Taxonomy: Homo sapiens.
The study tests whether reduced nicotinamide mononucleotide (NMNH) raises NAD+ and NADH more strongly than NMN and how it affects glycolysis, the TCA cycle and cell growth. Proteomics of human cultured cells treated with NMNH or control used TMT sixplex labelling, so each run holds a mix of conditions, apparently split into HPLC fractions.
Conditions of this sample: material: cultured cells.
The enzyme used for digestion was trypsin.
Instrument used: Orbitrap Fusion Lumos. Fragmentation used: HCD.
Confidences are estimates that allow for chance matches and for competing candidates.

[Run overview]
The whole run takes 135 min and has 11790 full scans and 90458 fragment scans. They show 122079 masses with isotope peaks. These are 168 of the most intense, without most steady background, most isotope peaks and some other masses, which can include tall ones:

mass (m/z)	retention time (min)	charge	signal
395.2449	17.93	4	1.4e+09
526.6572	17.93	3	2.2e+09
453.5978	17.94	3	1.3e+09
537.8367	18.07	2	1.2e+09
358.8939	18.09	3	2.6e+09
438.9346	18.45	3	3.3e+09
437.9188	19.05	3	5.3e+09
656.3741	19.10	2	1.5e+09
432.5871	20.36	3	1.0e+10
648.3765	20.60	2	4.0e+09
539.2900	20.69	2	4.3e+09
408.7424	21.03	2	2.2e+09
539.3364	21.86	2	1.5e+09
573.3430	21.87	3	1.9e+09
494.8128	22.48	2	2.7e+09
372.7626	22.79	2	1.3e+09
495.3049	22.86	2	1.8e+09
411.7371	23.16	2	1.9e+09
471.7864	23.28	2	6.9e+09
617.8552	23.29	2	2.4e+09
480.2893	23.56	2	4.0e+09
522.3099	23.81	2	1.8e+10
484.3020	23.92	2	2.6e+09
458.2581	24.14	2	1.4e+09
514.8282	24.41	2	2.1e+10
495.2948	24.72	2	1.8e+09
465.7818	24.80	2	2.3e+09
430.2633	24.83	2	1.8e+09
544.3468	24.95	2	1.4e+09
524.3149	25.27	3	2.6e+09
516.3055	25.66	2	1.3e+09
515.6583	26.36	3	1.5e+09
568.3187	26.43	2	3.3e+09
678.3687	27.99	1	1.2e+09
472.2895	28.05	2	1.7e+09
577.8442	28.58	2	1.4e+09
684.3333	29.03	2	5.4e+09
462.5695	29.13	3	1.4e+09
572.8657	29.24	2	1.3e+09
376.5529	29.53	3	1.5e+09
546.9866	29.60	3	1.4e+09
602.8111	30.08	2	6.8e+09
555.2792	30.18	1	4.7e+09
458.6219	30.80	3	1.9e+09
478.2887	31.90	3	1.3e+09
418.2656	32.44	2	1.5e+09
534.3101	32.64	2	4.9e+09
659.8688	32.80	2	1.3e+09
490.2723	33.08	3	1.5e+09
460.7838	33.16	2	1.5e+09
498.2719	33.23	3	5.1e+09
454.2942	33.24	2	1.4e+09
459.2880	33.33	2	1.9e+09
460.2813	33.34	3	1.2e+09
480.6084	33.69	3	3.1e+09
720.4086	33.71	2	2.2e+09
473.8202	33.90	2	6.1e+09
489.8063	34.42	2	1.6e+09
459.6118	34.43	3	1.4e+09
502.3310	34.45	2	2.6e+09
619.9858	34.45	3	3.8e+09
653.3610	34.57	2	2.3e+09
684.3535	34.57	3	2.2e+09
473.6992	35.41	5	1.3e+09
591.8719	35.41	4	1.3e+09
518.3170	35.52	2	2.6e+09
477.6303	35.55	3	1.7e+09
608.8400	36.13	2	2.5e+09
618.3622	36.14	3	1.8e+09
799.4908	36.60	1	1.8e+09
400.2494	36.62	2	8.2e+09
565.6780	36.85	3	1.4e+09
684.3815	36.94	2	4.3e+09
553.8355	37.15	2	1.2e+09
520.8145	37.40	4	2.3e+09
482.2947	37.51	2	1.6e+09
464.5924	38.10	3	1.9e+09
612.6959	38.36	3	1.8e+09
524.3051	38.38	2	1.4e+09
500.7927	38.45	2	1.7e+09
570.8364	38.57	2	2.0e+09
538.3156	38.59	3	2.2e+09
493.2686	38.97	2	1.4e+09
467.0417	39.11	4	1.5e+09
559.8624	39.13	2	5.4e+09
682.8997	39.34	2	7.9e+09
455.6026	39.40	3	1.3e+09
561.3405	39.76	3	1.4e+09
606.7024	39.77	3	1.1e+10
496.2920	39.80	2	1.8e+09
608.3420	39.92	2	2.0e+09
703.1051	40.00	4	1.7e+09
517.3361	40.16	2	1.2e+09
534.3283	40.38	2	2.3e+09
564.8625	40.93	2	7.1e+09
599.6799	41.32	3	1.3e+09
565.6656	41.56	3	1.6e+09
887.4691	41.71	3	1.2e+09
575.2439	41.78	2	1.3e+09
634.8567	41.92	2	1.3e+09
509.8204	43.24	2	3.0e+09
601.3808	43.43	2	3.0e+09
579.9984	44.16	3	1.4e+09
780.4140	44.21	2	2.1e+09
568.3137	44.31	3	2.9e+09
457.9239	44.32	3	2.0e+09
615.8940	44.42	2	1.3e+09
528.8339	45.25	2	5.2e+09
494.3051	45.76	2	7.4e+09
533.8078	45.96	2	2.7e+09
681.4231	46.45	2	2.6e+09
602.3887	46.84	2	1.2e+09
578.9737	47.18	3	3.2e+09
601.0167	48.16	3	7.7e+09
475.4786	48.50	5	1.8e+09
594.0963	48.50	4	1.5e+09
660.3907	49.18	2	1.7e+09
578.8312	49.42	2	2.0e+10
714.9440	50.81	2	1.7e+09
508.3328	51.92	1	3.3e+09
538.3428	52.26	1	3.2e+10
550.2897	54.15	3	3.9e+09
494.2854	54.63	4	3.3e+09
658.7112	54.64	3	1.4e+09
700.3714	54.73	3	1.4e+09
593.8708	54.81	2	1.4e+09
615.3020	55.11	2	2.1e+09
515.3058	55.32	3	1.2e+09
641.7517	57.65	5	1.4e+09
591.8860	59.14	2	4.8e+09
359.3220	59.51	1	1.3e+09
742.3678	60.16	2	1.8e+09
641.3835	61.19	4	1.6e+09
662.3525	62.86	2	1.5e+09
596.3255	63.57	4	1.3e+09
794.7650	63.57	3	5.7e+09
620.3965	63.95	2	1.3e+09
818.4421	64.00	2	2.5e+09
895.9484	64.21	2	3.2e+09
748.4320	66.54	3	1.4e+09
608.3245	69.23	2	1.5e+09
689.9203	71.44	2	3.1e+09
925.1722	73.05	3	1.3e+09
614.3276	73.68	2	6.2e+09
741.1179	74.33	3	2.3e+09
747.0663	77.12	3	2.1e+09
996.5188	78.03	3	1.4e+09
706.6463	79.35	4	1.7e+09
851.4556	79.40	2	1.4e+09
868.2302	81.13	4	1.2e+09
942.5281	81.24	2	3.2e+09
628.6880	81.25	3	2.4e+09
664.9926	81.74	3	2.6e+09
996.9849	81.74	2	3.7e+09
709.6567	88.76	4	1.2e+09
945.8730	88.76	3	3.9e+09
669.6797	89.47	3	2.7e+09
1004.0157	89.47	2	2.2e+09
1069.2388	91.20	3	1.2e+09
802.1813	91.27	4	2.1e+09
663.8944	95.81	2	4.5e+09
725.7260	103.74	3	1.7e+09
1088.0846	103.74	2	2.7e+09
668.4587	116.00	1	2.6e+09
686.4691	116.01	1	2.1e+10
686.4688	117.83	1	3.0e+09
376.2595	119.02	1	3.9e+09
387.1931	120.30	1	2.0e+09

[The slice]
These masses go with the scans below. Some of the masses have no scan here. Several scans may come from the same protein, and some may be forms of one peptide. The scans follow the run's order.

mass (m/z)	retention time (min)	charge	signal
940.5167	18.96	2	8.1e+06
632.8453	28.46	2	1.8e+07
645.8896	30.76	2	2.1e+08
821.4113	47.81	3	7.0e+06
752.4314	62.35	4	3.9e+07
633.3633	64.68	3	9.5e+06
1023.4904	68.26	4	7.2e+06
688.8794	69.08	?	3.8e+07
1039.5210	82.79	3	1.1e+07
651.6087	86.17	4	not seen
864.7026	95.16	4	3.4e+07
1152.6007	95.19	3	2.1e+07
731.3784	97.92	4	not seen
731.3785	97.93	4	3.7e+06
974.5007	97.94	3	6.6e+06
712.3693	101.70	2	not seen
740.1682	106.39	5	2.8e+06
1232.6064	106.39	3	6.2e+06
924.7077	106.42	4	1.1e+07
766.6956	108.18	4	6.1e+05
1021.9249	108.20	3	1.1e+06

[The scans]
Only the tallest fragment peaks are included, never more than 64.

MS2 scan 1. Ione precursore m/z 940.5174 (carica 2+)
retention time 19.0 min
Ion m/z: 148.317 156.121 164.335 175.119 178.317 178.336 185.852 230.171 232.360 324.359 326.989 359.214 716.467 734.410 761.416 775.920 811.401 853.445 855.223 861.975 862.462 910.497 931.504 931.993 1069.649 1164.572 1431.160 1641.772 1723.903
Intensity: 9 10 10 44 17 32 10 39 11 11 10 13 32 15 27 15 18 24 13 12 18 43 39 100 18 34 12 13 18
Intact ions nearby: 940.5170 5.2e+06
Matched peaks: 175.12: y1, 811.40: y6, 1164.57: y9, 761.42: y10++, 359.21: b1, 716.47: b2, 1069.65: b5, 734.41: b8++, 775.92: b9-H2O++, 931.50: prec-H2O++, 931.99: prec-NH3++, 230.17: intact tag
Suggested sequence: [TMT6plex]-EK[TMT6plex]PQQHNFTHR 0.98

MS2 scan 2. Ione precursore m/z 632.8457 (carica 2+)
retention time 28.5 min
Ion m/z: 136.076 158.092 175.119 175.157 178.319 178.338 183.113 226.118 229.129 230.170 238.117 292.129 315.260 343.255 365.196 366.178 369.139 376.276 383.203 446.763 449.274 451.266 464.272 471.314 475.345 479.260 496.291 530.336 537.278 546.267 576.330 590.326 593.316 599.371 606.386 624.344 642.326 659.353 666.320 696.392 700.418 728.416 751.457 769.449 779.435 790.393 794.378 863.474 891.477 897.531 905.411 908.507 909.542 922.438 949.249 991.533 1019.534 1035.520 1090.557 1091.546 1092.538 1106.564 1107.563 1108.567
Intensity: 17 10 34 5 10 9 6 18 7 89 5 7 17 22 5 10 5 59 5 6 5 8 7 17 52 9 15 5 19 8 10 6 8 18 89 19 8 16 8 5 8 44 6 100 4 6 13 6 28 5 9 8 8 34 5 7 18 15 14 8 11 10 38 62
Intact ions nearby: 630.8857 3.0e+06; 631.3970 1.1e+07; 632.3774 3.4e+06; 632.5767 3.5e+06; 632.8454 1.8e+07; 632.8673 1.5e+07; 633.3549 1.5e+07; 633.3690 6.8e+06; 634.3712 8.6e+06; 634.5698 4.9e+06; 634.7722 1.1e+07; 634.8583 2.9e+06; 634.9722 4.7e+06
Matched peaks: 175.12: y1, 537.28: y4, 666.32: y5, 794.38: y6, 922.44: y7, 343.26: b1, 471.31: b2, 599.37: b3, 728.42: b4, 891.48: b5, 1019.53: b6, 158.09: y1-NH3, 229.13: y2-NH3, 905.41: y7-NH3, 315.26: a1, 700.42: a4, 136.08: imm Y, 230.17: intact tag
Suggested sequence: [TMT6plex]-LQQEYQAR 0.99

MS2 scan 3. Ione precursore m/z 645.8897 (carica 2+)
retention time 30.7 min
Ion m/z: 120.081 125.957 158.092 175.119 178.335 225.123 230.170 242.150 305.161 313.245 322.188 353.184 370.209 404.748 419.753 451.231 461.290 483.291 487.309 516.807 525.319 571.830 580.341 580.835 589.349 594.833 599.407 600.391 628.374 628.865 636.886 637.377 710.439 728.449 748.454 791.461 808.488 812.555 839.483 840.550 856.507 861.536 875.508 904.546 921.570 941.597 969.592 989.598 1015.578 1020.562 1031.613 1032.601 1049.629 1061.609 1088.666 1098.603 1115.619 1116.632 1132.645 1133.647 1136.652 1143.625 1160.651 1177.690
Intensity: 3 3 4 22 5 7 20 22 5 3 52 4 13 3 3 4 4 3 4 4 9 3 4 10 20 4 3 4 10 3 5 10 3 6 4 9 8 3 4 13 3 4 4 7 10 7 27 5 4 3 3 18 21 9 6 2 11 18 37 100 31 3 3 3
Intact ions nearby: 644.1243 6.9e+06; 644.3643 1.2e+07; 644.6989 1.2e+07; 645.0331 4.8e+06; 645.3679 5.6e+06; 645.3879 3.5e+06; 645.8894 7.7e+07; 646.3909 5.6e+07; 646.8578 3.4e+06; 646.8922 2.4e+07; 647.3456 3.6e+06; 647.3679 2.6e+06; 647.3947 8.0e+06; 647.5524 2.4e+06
Matched peaks: 175.12: y1, 322.19: y2, 451.23: y3, 840.55: b5, 969.59: b6, 158.09: y1-NH3, 305.16: y2-NH3, 710.44: b4-NH3, 812.56: a5, 941.60: a6, 636.89: prec-H2O++, 637.38: prec-NH3++, 120.08: imm F, 230.17: intact tag
Suggested sequence: [TMT6plex]-EIRVLEFR 0.25

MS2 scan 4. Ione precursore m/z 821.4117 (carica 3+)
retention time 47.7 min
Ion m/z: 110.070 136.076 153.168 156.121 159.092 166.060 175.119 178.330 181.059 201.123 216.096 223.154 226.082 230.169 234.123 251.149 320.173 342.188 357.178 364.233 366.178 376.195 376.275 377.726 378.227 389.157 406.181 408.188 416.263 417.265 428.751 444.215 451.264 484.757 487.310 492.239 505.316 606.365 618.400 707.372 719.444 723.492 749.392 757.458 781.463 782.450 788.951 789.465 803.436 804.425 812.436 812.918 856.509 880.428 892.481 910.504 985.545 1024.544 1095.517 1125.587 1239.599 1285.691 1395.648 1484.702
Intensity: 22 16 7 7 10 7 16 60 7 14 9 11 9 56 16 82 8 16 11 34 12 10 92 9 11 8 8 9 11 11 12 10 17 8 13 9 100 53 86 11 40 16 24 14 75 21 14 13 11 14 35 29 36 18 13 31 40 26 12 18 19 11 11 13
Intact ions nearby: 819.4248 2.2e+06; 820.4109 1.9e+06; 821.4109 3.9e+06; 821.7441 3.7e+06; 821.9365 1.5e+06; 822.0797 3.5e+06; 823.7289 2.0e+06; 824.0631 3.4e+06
Matched peaks: 376.28: y1, 505.32: y2, 618.40: y3, 781.46: y4, 910.50: y5, 1024.54: y6, 1125.59: y7, 251.15: b2, 364.23: b3, 451.26: b4, 749.39: b7, 880.43: b8, 1095.52: b10, 487.31: y2-H2O, 223.15: a2, 201.12: int. IS, 216.10: int. TN, 110.07: imm H, 136.08: imm Y, 230.17: intact tag
Suggested sequence: LHISPSNMTNQNTNEYLEK[TMT6plex] 0.99

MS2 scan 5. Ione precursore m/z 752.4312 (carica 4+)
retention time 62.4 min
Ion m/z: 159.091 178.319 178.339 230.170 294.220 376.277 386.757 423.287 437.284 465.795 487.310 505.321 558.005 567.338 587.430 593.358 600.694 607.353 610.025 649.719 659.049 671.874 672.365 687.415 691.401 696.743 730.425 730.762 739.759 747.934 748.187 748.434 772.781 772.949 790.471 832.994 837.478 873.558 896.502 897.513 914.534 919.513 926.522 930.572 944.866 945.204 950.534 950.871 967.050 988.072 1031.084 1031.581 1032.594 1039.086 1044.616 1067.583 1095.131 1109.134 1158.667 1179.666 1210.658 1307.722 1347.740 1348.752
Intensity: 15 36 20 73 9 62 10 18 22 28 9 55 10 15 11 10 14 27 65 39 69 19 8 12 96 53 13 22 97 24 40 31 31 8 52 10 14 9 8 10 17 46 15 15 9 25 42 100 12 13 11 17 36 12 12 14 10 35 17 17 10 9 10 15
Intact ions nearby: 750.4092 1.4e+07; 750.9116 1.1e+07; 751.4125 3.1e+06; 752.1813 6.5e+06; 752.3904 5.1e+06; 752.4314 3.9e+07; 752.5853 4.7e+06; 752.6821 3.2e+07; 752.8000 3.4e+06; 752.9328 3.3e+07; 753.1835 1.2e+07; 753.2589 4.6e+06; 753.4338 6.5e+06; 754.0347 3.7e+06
Matched peaks: 376.28: y1, 505.32: y2, 691.40: y3, 790.47: y4, 919.51: y5, 1032.59: y6, 1179.67: y7, 1307.72: y8, 832.99: y9++, 897.51: y10++, 1039.09: y13++, 1067.58: y14++, 1210.66: y18++, 587.43: b1, 294.22: b1++, 386.76: b4++, 873.56: b5, 437.28: b5++, 930.57: b6, 465.80: b6++, 607.35: b9++, 671.87: b10++, 567.34: b11+++, 914.53: b12++, 610.03: b12+++, 988.07: b13++, 659.05: b13+++, 1044.62: b14++, 696.74: b14+++, 1109.13: b15++, 739.76: b15+++, 1158.67: b16++, 772.78: b16+++, 487.31: y2-H2O, 747.93: prec-H2O++++, 748.19: prec-NH3++++, 159.09: imm W, 230.17: intact tag, 748.43: prec-NH3++++ M+1
Suggested sequence: [TMT6plex]-K[TMT6plex]AGGTGPGEEK[TMT6plex]QFLEVWEK[TMT6plex] 0.99

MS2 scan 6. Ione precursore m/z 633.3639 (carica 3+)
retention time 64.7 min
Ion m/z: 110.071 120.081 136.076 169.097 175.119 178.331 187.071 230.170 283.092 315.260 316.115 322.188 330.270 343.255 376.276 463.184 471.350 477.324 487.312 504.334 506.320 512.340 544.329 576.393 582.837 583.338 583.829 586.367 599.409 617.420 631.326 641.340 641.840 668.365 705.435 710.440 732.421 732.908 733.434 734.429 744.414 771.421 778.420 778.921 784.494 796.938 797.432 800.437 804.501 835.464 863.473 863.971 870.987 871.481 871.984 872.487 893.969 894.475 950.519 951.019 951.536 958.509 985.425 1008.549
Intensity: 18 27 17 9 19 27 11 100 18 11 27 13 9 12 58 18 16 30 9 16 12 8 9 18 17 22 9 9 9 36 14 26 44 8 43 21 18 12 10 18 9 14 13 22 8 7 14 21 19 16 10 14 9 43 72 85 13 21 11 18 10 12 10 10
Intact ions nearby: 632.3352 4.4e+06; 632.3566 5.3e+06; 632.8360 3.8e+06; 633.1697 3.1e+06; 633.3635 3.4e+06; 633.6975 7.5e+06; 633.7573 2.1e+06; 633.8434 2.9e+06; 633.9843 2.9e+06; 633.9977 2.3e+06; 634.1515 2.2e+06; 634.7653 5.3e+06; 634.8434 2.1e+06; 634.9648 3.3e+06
Matched peaks: 376.28: y1, 504.33: y2, 617.42: y3, 1008.55: y6, 582.84: y7++, 778.42: y10++, 343.26: b1, 506.32: b2, 734.43: b4, 583.83: b7++, 641.34: b8++, 487.31: y2-NH3, 599.41: y3-H2O, 315.26: a1, 120.08: imm F, 136.08: imm Y, 230.17: intact tag, 583.34: y7++ M+1, 778.92: y10++ M+1
Suggested sequence: [TMT6plex]-IYIDRFEDLQK[TMT6plex] 0.99

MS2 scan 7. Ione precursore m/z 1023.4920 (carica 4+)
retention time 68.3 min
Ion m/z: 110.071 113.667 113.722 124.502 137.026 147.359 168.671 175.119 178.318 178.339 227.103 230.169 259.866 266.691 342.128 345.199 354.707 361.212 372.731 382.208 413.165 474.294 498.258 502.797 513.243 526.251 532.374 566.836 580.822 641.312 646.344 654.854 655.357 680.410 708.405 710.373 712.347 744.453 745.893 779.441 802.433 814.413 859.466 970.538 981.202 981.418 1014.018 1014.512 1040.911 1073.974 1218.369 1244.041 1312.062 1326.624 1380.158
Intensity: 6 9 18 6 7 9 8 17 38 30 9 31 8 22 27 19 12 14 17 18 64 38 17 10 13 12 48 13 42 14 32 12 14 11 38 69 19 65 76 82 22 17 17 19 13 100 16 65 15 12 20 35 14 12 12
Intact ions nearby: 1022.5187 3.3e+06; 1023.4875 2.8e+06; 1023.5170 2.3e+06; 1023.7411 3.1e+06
Matched peaks: 175.12: y1, 532.37: y2, 266.69: y2++, 744.45: y4, 372.73: y4++, 981.42: y15++, 1244.04: y20++, 361.21: b1, 474.29: b2, 708.41: b4, 354.71: b4++, 779.44: b5, 580.82: b9++, 646.34: b10++, 710.37: b11++, 745.89: b12++, 802.43: b13++, 680.41: a4, 227.10: int. PE, 342.13: int. PED, 382.21: int. PGVQ, 413.17: int. PEDA, 526.25: int. PEDAI, 110.07: imm H, 230.17: intact tag
Suggested sequence: [TMT6plex]-MLPHAPGVQMQAIPEDAIPEESGDEDEDDPDK[TMT6plex]R as its M+1 isotope 0.90

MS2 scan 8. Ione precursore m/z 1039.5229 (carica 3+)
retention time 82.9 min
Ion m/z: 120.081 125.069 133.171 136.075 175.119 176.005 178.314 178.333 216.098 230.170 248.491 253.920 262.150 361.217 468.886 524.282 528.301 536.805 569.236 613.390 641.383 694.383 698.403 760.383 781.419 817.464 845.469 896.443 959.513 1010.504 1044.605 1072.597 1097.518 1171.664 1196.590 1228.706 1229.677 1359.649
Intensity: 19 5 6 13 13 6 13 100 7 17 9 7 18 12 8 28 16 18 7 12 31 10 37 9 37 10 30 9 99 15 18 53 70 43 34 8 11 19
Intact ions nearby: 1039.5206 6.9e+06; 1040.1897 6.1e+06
Matched peaks: 175.12: y1, 262.15: y2, 361.22: y3, 524.28: y4, 694.38: y6, 781.42: y7, 896.44: y8, 1097.52: y10, 1196.59: y11, 1359.65: y12, 528.30: b4, 641.38: b5, 698.40: b6, 845.47: b7, 959.51: b8, 1072.60: b9, 1171.66: b10, 613.39: a5, 1044.61: a9, 216.10: int. GGT, 120.08: imm F, 136.08: imm Y, 230.17: intact tag
Suggested sequence: [TMT6plex]-GPSGLGFNIVGGTDQQYVSNDSGIYVSR 0.99

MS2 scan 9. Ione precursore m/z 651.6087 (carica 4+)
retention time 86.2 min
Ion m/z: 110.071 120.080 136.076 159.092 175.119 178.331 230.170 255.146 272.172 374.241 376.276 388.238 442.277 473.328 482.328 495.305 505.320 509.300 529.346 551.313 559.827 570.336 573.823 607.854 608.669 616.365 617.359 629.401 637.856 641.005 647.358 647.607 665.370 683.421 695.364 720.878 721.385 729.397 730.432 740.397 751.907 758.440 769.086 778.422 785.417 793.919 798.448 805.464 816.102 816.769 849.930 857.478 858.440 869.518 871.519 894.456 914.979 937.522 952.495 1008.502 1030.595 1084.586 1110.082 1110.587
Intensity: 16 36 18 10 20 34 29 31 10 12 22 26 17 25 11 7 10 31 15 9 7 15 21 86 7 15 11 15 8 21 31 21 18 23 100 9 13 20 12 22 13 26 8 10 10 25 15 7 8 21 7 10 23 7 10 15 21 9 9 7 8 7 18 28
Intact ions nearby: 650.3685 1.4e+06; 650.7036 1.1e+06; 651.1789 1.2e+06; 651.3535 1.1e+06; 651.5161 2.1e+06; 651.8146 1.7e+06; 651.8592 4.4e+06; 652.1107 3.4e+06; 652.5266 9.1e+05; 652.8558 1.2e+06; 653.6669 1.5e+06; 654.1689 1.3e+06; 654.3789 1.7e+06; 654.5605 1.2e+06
Matched peaks: 175.12: y1, 272.17: y2, 442.28: y4, 570.34: y5, 683.42: y6, 798.45: y7, 551.31: y9++, 607.85: y10++, 665.37: y11++, 729.40: y12++, 793.92: y13++, 858.44: y14++, 914.98: y15++, 388.24: b4++, 509.30: b6++, 573.82: b7++, 637.86: b8++, 695.36: b9++, 751.91: b10++, 641.01: b13+++, 721.39: b15+++, 1110.08: b16++, 740.40: b16+++, 255.15: y2-NH3, 937.52: y8-NH3, 1084.59: y9-NH3, 720.88: y12-NH3++, 849.93: y14-NH3++, 482.33: b2-NH3, 629.40: b3-NH3, 758.44: b4-NH3, 871.52: b5-NH3, 952.50: b13-NH3++, 647.36: prec-NH3++++, 120.08: imm F, 230.17: intact tag, 647.61: prec-NH3++++ M+1, 1110.59: b16++ M+1
Suggested sequence: [TMT6plex]-RLFELEEQDLFRDIQGLPR 0.99

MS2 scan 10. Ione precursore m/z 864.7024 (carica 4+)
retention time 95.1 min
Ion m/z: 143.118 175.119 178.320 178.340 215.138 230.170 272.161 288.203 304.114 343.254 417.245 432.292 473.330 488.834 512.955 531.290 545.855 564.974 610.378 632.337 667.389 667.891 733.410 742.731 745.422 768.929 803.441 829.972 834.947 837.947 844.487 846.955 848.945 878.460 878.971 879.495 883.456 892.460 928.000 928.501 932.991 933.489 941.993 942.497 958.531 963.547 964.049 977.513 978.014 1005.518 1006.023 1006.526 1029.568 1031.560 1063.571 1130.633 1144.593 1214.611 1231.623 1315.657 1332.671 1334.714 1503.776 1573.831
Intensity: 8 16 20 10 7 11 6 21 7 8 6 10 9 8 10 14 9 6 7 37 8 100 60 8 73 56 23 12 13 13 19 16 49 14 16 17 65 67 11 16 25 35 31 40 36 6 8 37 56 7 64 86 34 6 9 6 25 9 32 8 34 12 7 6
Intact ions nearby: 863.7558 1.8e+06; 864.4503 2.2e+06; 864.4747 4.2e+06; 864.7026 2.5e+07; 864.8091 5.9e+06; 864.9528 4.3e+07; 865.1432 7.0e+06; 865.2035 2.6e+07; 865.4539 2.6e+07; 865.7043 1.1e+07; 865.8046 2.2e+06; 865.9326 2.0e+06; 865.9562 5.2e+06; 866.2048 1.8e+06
Matched peaks: 175.12: y1, 288.20: y2, 417.25: y3, 531.29: y4, 632.34: y5, 745.42: y6, 844.49: y7, 958.53: y8, 1029.57: y9, 1144.59: y10, 1231.62: y11, 1332.67: y12, 1573.83: y15, 343.25: b1, 432.29: b3++, 488.83: b4++, 545.86: b5++, 610.38: b6++, 667.89: b7++, 733.41: b8++, 768.93: b9++, 848.95: b10++, 892.46: b11++, 941.99: b12++, 977.51: b13++, 1006.02: b14++, 1214.61: y11-NH3, 1315.66: y12-NH3, 883.46: b11-H2O++, 932.99: b12-H2O++, 933.49: b12-NH3++, 215.14: int. IT, 272.16: int. GIT, 304.11: int. TSD, 230.17: intact tag, 942.50: b12++ M+1, 978.01: b13++ M+1, 1006.53: b14++ M+1
Suggested sequence: [TMT6plex]-IYK[TMT6plex]LNEDMAC[Carbamidomethyl]SVAGITSDANVLTNELR 0.99

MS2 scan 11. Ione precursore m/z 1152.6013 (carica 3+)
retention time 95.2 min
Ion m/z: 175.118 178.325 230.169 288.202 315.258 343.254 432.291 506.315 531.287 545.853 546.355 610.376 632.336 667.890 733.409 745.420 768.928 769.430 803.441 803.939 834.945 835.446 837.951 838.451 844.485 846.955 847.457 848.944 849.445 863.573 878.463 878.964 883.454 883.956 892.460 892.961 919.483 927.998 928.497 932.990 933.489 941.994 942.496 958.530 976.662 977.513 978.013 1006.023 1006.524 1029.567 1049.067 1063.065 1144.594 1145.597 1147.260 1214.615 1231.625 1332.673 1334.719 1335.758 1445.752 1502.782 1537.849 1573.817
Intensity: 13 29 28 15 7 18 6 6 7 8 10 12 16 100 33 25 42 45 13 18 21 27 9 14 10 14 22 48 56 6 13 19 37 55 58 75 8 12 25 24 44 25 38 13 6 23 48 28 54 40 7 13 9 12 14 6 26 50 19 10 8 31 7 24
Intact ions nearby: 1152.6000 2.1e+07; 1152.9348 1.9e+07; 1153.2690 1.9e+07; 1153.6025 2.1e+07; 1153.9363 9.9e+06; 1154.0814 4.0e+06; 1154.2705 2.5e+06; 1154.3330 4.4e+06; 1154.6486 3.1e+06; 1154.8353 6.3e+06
Same neutral mass as scan 10, in a different charge state and at about the same time. Recurring here: that scan's y6, y7, y8, y9, y10, y11, y12 and y15.
Matched peaks: 175.12: y1, 288.20: y2, 531.29: y4, 632.34: y5, 745.42: y6, 844.49: y7, 958.53: y8, 1029.57: y9, 1144.59: y10, 1231.63: y11, 1332.67: y12, 1445.75: y13, 1502.78: y14, 1573.82: y15, 343.25: b1, 506.32: b2, 863.57: b3, 432.29: b3++, 976.66: b4, 545.85: b5++, 610.38: b6++, 667.89: b7++, 733.41: b8++, 768.93: b9++, 848.94: b10++, 892.46: b11++, 941.99: b12++, 977.51: b13++, 1006.02: b14++, 883.45: b11-H2O++, 932.99: b12-H2O++, 933.49: b12-NH3++, 315.26: a1, 230.17: intact tag, 546.36: b5++ M+1, 769.43: b9++ M+1, 849.45: b10++ M+1, 883.96: b11-H2O++ M+1, 892.96: b11++ M+1, 942.50: b12++ M+1, 978.01: b13++ M+1, 1006.52: b14++ M+1, 1145.60: y10 M+1
Suggested sequence: [TMT6plex]-IYK[TMT6plex]LNEDMAC[Carbamidomethyl]SVAGITSDANVLTNELR 0.99

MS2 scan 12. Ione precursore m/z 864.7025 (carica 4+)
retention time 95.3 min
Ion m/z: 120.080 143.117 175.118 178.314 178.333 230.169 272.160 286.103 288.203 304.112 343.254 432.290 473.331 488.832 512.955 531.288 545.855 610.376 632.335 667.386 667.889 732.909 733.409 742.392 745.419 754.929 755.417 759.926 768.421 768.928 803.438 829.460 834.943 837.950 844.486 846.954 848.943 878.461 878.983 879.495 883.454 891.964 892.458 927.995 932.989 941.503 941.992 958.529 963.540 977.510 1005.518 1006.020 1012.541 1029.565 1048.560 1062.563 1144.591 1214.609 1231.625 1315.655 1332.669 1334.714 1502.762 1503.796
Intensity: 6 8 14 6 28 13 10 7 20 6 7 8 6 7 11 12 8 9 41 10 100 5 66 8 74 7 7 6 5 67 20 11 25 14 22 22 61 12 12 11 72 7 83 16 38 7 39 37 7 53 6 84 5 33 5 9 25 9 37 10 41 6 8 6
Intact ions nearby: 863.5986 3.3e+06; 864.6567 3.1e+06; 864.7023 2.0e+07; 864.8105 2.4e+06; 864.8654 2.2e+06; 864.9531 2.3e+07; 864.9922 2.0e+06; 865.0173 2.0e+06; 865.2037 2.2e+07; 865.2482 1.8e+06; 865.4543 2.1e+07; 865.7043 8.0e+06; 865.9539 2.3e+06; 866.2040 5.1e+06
Same precursor as scan 10 and at about the same time. Recurring here: that scan's y5, y6, y7, y8, y9, y10, y11 and y12.
Matched peaks: 175.12: y1, 288.20: y2, 531.29: y4, 632.34: y5, 745.42: y6, 844.49: y7, 958.53: y8, 1029.57: y9, 1144.59: y10, 1231.63: y11, 1332.67: y12, 343.25: b1, 432.29: b3++, 488.83: b4++, 545.86: b5++, 610.38: b6++, 667.89: b7++, 733.41: b8++, 768.93: b9++, 848.94: b10++, 892.46: b11++, 941.99: b12++, 977.51: b13++, 1006.02: b14++, 1062.56: b15++, 941.50: y8-NH3, 1012.54: y9-NH3, 1214.61: y11-NH3, 1315.66: y12-NH3, 759.93: b9-H2O++, 883.45: b11-H2O++, 932.99: b12-H2O++, 272.16: int. GIT, 286.10: int. TSD-H2O, 304.11: int. TSD, 230.17: intact tag
Suggested sequence: [TMT6plex]-IYK[TMT6plex]LNEDMAC[Carbamidomethyl]SVAGITSDANVLTNELR 0.99

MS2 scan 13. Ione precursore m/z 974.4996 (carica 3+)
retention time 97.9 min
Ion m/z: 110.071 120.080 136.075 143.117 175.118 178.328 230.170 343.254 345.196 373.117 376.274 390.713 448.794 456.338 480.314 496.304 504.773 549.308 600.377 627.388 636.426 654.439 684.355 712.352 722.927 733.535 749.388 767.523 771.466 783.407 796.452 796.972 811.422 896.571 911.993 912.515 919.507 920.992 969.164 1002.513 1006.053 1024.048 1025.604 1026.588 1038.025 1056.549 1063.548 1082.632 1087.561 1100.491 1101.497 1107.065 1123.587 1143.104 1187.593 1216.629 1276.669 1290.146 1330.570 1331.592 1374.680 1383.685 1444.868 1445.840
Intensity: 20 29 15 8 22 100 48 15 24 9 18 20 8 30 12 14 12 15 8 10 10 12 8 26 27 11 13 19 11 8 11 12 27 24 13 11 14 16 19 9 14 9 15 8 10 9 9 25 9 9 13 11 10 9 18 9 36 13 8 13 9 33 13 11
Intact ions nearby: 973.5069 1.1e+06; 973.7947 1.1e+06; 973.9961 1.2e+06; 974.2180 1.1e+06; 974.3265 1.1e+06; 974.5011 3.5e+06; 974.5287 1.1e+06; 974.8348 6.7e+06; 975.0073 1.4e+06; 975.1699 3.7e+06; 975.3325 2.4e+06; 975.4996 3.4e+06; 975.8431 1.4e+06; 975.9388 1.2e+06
Matched peaks: 175.12: y1, 549.31: y4, 749.39: y6, 919.51: y8, 1444.87: y11, 722.93: y11++, 796.45: y12++, 345.20: b1, 712.35: b4, 811.42: b5, 1100.49: b7, 1330.57: b9, 684.36: a4, 120.08: imm F, 136.08: imm Y, 230.17: intact tag
Suggested sequence: [TMT6plex]-DFGYVC[Carbamidomethyl]ETEFPAK[TMT6plex]AVAEFLNR 0.99

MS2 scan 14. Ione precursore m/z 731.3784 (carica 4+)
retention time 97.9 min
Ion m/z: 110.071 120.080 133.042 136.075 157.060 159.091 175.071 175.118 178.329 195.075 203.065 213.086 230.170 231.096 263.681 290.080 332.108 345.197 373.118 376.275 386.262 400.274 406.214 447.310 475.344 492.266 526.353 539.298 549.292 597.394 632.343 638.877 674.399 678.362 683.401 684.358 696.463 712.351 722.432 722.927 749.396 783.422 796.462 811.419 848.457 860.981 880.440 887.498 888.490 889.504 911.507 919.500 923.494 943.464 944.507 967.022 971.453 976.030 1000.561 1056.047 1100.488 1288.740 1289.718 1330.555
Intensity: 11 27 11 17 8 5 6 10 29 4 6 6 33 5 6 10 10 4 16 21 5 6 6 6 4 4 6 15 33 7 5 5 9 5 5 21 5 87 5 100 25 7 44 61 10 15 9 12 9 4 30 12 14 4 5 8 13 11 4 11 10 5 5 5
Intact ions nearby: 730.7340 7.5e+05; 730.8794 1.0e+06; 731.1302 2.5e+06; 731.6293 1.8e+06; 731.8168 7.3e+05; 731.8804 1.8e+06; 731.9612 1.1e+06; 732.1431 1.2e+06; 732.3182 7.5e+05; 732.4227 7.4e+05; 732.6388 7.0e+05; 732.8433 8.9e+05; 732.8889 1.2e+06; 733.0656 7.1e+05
Matched peaks: 175.12: y1, 678.36: y5, 749.40: y6, 848.46: y7, 919.50: y8, 638.88: y9++, 674.40: y10++, 722.93: y11++, 796.46: y12++, 860.98: y13++, 911.51: y14++, 976.03: y15++, 1056.05: y16++, 345.20: b1, 492.27: b2, 549.29: b3, 712.35: b4, 811.42: b5, 971.45: b6, 1100.49: b7, 967.02: y15-H2O++, 684.36: a4, 783.42: a5, 213.09: int. ET-H2O, 231.10: int. ET, 290.08: int. C[Carbamidomethyl]E, 526.35: int. PAK[TMT6plex], 597.39: int. PAK[TMT6plex]A, 696.46: int. PAK[TMT6plex]AV, 120.08: imm F, 133.04: imm C(cam), 136.08: imm Y, 230.17: intact tag
Suggested sequence: [TMT6plex]-DFGYVC[Carbamidomethyl]ETEFPAK[TMT6plex]AVAEFLNR as its M+1 isotope 0.99

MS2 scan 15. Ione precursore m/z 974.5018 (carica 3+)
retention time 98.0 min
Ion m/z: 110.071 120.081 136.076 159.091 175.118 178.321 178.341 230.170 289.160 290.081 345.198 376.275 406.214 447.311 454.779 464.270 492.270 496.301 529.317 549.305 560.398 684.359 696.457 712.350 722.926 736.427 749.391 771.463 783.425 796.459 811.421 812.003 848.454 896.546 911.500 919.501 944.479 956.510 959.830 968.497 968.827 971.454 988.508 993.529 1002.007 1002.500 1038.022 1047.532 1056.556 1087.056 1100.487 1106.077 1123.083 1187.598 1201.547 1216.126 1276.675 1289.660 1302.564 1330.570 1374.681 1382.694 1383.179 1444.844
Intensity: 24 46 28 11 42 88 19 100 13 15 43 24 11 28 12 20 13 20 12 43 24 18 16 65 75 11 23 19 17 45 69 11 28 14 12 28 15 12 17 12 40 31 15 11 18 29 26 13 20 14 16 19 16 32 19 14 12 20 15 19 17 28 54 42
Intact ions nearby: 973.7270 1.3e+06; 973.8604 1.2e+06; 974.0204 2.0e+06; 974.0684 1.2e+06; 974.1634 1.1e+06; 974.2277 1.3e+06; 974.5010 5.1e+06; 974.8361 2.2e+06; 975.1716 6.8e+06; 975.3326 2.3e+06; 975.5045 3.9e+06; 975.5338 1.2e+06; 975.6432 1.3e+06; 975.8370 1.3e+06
The same precursor as scan 13 and at about the same time. Shared peaks include scan 13's b9, y1, y4, y6, y8, y11, y11++ and y12++.
Matched peaks: 175.12: y1, 289.16: y2, 549.31: y4, 749.39: y6, 848.45: y7, 919.50: y8, 1444.84: y11, 722.93: y11++, 796.46: y12++, 911.50: y14++, 345.20: b1, 492.27: b2, 712.35: b4, 811.42: b5, 971.45: b6, 1100.49: b7, 1201.55: b8, 1330.57: b9, 1002.01: b13++, 1087.06: b15++, 1047.53: y16-NH3++, 464.27: a2, 783.43: a5, 968.50: prec-H2O+++, 968.83: prec-NH3+++, 290.08: int. C[Carbamidomethyl]E, 696.46: int. PAK[TMT6plex]AV, 120.08: imm F, 136.08: imm Y, 230.17: intact tag
Suggested sequence: [TMT6plex]-DFGYVC[Carbamidomethyl]ETEFPAK[TMT6plex]AVAEFLNR 0.99

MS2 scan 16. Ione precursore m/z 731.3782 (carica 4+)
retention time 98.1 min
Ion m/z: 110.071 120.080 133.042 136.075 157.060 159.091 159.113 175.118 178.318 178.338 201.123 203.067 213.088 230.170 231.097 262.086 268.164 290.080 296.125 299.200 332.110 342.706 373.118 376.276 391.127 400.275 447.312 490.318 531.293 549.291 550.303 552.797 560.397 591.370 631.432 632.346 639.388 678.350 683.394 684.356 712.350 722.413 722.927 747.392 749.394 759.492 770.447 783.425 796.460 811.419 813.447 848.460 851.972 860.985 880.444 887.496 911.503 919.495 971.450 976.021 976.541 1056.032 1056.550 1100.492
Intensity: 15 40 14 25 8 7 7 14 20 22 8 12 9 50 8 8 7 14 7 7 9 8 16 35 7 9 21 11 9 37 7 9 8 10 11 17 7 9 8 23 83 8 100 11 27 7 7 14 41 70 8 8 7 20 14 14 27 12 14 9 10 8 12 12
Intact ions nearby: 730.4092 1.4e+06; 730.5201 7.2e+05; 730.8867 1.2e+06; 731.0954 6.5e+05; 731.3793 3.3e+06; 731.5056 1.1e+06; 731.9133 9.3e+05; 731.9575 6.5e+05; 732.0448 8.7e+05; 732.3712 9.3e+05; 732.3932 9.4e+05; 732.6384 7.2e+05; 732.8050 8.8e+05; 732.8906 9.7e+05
Matched peaks: 175.12: y1, 678.35: y5, 749.39: y6, 848.46: y7, 919.50: y8, 722.93: y11++, 796.46: y12++, 860.99: y13++, 911.50: y14++, 976.02: y15++, 1056.03: y16++, 549.29: b3, 712.35: b4, 811.42: b5, 971.45: b6, 1100.49: b7, 851.97: y13-H2O++, 684.36: a4, 783.43: a5, 213.09: int. ET-H2O, 231.10: int. ET, 262.09: int. C[Carbamidomethyl]E-CO, 290.08: int. C[Carbamidomethyl]E, 373.12: int. C[Carbamidomethyl]ET-H2O, 391.13: int. C[Carbamidomethyl]ET, 120.08: imm F, 133.04: imm C(cam), 136.08: imm Y, 230.17: intact tag
Suggested sequence: [TMT6plex]-DFGYVC[Carbamidomethyl]ETEFPAK[TMT6plex]AVAEFLNR as its M+1 isotope 0.99

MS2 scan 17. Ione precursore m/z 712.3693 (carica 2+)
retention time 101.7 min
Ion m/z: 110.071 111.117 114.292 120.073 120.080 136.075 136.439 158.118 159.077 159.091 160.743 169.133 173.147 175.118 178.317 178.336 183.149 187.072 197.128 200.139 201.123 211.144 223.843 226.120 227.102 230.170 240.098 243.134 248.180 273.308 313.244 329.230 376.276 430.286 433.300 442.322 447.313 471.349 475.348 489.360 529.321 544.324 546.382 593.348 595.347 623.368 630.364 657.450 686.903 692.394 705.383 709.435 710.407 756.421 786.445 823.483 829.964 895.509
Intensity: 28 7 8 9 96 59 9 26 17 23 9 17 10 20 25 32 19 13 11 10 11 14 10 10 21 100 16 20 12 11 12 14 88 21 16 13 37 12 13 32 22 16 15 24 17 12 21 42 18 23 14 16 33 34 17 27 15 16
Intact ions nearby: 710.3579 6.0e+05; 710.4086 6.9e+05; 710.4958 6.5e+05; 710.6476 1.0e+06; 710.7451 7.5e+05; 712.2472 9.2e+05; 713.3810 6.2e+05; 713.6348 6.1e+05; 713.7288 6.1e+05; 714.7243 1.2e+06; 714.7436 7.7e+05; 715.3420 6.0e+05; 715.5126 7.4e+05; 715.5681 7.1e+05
Matched peaks: no assignments
Suggested sequence: no peptide assigned

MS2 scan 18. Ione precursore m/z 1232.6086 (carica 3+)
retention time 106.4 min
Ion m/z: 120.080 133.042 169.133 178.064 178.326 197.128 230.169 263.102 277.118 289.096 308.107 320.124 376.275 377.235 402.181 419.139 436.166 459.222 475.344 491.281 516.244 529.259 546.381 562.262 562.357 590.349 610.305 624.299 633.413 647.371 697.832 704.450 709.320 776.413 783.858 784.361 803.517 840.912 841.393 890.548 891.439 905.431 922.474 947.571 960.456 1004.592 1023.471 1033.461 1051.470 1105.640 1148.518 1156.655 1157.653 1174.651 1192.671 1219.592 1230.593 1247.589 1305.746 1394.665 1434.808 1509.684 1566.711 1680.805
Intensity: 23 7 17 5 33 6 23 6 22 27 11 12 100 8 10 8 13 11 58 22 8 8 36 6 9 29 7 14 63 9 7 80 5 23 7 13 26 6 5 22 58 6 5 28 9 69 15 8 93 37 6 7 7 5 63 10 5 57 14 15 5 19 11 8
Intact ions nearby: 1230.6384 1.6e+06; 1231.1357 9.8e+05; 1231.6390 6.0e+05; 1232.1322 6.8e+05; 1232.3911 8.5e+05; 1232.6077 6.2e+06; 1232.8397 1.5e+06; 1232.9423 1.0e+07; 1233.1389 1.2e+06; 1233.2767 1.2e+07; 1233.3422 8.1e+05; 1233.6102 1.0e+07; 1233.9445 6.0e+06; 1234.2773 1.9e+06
Matched peaks: 376.28: y1, 475.34: y2, 546.38: y3, 633.41: y4, 704.45: y5, 803.52: y6, 890.55: y7, 947.57: y8, 1004.59: y9, 1105.64: y10, 1192.67: y11, 1305.75: y12, 377.24: b1, 491.28: b2, 590.35: b3, 647.37: b4, 776.41: b5, 891.44: b6, 1051.47: b7, 1148.52: b8, 1247.59: b9, 1394.67: b10, 1509.68: b11, 1566.71: b12, 1174.65: y11-H2O, 1033.46: b7-H2O, 562.36: a3, 1023.47: a7, 1219.59: a9, 169.13: int. PV-CO, 197.13: int. PV, 263.10: int. FD, 277.12: int. FE, 289.10: int. C[Carbamidomethyl]Q, 308.11: int. FC[Carbamidomethyl], 320.12: int. FDG, 402.18: int. C[Carbamidomethyl]QL, 436.17: int. FC[Carbamidomethyl]Q, 459.22: int. PVFD, 516.24: int. PVFDG, 120.08: imm F, 133.04: imm C(cam), 230.17: intact tag
Suggested sequence: [TMT6plex]-FNVGEDC[Carbamidomethyl]PVFDGLFEFC[Carbamidomethyl]QLSTGGSVASAVK[TMT6plex] 0.99

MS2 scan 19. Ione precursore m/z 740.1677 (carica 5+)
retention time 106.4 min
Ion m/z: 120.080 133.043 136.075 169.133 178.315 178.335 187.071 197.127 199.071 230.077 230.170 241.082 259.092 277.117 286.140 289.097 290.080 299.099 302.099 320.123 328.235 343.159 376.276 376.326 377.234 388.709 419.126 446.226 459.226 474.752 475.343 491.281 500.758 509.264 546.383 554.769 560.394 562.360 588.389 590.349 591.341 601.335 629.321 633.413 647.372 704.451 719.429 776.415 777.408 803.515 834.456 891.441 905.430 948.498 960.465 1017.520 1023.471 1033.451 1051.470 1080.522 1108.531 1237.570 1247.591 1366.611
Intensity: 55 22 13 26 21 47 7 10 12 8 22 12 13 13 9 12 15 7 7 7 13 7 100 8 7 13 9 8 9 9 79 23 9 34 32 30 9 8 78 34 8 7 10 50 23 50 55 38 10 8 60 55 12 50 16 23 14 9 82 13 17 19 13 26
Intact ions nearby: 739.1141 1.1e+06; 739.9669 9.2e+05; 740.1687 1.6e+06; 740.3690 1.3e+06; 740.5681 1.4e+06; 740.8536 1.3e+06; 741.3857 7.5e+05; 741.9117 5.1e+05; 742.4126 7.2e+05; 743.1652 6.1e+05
Matched peaks: 376.28: y1, 475.34: y2, 546.38: y3, 633.41: y4, 704.45: y5, 803.52: y6, 377.23: b1, 491.28: b2, 590.35: b3, 647.37: b4, 776.42: b5, 891.44: b6, 1051.47: b7, 1247.59: b9, 562.36: a3, 1023.47: a7, 169.13: int. PV-CO, 187.07: int. GE, 197.13: int. PV, 277.12: int. FE, 286.14: int. VGE, 289.10: int. C[Carbamidomethyl]Q, 302.10: int. GED, 320.12: int. FDG, 459.23: int. PVFD, 120.08: imm F, 133.04: imm C(cam), 230.17: intact tag
Suggested sequence: [TMT6plex]-FNVGEDC[Carbamidomethyl]PVFDGLFEFC[Carbamidomethyl]QLSTGGSVASAVK[TMT6plex] as its M+1 isotope 0.90

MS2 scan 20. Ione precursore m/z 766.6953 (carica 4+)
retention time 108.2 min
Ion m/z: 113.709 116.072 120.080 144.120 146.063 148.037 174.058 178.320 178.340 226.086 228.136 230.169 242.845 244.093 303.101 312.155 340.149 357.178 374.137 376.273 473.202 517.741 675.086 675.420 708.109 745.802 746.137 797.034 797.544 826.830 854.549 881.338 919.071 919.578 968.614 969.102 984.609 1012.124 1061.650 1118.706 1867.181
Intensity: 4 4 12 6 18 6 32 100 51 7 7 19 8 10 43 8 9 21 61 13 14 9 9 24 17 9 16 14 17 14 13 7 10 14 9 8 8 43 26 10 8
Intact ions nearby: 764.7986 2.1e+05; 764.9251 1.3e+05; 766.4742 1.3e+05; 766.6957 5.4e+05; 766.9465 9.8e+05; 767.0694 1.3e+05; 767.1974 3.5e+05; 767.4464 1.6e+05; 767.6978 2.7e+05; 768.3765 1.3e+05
Matched peaks: 376.27: y1, 797.03: y7++, 854.55: y8++, 919.07: y9++, 968.61: y10++, 1012.12: y11++, 675.09: y11+++, 1061.65: y12++, 708.11: y12+++, 745.80: y13+++, 826.83: y15+++, 174.06: b1, 303.10: b2, 374.14: b3, 473.20: b4, 146.06: a1, 228.14: int. LN, 244.09: int. NE, 357.18: int. LNE, 120.08: imm F, 230.17: intact tag, 746.14: y13+++ M+1, 919.58: y9++ M+1
Suggested sequence: [Acetyl]-MEAVLNELVSVEDLLK[TMT6plex]FEK[TMT6plex]K[TMT6plex] 0.99

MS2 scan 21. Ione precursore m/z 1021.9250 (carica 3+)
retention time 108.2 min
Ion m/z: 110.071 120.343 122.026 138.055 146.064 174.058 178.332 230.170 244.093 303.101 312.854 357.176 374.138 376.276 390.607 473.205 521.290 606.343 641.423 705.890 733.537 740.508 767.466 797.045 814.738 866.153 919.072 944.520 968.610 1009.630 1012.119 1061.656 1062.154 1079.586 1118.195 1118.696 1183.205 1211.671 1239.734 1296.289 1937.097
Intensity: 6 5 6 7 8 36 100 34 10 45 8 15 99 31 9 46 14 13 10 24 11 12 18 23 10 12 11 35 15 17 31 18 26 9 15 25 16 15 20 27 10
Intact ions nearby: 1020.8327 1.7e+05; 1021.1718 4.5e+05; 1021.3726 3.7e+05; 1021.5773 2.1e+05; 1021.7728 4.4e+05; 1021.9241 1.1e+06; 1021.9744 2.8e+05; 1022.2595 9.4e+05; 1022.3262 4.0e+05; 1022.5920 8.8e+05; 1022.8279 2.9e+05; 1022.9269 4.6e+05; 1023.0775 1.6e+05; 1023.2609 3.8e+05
Same neutral mass as scan 20, at another charge and at about the same time. The peaks in common include scan 20's b3, b4, y1, y7++, y9++, y10++, y11++ and y12++.
Matched peaks: 376.28: y1, 733.54: y2, 1009.63: y4, 740.51: y6++, 797.05: y7++, 919.07: y9++, 968.61: y10++, 1012.12: y11++, 1061.66: y12++, 1118.20: y13++, 1239.73: y15++, 1296.29: y16++, 174.06: b1, 303.10: b2, 374.14: b3, 473.21: b4, 146.06: a1, 244.09: int. NE, 357.18: int. LNE, 230.17: intact tag, 1062.15: y12++ M+1, 1118.70: y13++ M+1
Suggested sequence: [Acetyl]-MEAVLNELVSVEDLLK[TMT6plex]FEK[TMT6plex]K[TMT6plex] 0.99

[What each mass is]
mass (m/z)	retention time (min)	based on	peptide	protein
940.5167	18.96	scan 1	[TMT6plex]-EK[TMT6plex]PQQHNFTHR	TBL2
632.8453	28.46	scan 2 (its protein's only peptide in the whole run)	[TMT6plex]-LQQEYQAR	MIF4GD (rests on one peptide)
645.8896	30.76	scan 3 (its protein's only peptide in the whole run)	[TMT6plex]-EIRVLEFR (only a guess)	IMPG2, if the peptide is right (rests on one peptide)
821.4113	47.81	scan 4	LHISPSNMTNQNTNEYLEK[TMT6plex]	HDAC1
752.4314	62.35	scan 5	[TMT6plex]-K[TMT6plex]AGGTGPGEEK[TMT6plex]QFLEVWEK[TMT6plex]	APEH
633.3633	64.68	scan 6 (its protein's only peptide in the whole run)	[TMT6plex]-IYIDRFEDLQK[TMT6plex]	ARL14EP (rests on one peptide)
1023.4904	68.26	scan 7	[TMT6plex]-MLPHAPGVQMQAIPEDAIPEESGDEDEDDPDK[TMT6plex]R as its M+1 isotope	HDAC1
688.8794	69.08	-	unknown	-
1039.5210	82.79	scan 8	[TMT6plex]-GPSGLGFNIVGGTDQQYVSNDSGIYVSR	SYNJ2BP
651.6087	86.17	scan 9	[TMT6plex]-RLFELEEQDLFRDIQGLPR	EHD2
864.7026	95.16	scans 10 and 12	[TMT6plex]-IYK[TMT6plex]LNEDMAC[Carbamidomethyl]SVAGITSDANVLTNELR	PSMA4
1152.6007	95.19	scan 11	[TMT6plex]-IYK[TMT6plex]LNEDMAC[Carbamidomethyl]SVAGITSDANVLTNELR	PSMA4
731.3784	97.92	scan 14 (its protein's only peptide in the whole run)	[TMT6plex]-DFGYVC[Carbamidomethyl]ETEFPAK[TMT6plex]AVAEFLNR as its M+1 isotope	TFAP2A (rests on one peptide)
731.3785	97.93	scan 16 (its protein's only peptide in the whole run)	[TMT6plex]-DFGYVC[Carbamidomethyl]ETEFPAK[TMT6plex]AVAEFLNR as its M+1 isotope	TFAP2A (rests on one peptide)
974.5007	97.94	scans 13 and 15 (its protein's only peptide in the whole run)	[TMT6plex]-DFGYVC[Carbamidomethyl]ETEFPAK[TMT6plex]AVAEFLNR	TFAP2A (rests on one peptide)
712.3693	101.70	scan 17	unknown	-
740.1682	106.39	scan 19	[TMT6plex]-FNVGEDC[Carbamidomethyl]PVFDGLFEFC[Carbamidomethyl]QLSTGGSVASAVK[TMT6plex] as its M+1 isotope	HDAC1
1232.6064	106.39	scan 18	[TMT6plex]-FNVGEDC[Carbamidomethyl]PVFDGLFEFC[Carbamidomethyl]QLSTGGSVASAVK[TMT6plex]	HDAC1
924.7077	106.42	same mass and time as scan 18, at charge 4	[TMT6plex]-FNVGEDC[Carbamidomethyl]PVFDGLFEFC[Carbamidomethyl]QLSTGGSVASAVK[TMT6plex]	HDAC1
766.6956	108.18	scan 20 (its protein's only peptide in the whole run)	[Acetyl]-MEAVLNELVSVEDLLK[TMT6plex]FEK[TMT6plex]K[TMT6plex]	FIS1 (rests on one peptide)
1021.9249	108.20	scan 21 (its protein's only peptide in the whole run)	[Acetyl]-MEAVLNELVSVEDLLK[TMT6plex]FEK[TMT6plex]K[TMT6plex]	FIS1 (rests on one peptide)

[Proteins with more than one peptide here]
- Scans 4, 7, 18 and 19: 3 peptides of Histone deacetylase 1 (HDAC1, Q13547). These scans cover residues 94-123, 343-361 and 372-404 of its 482 residues.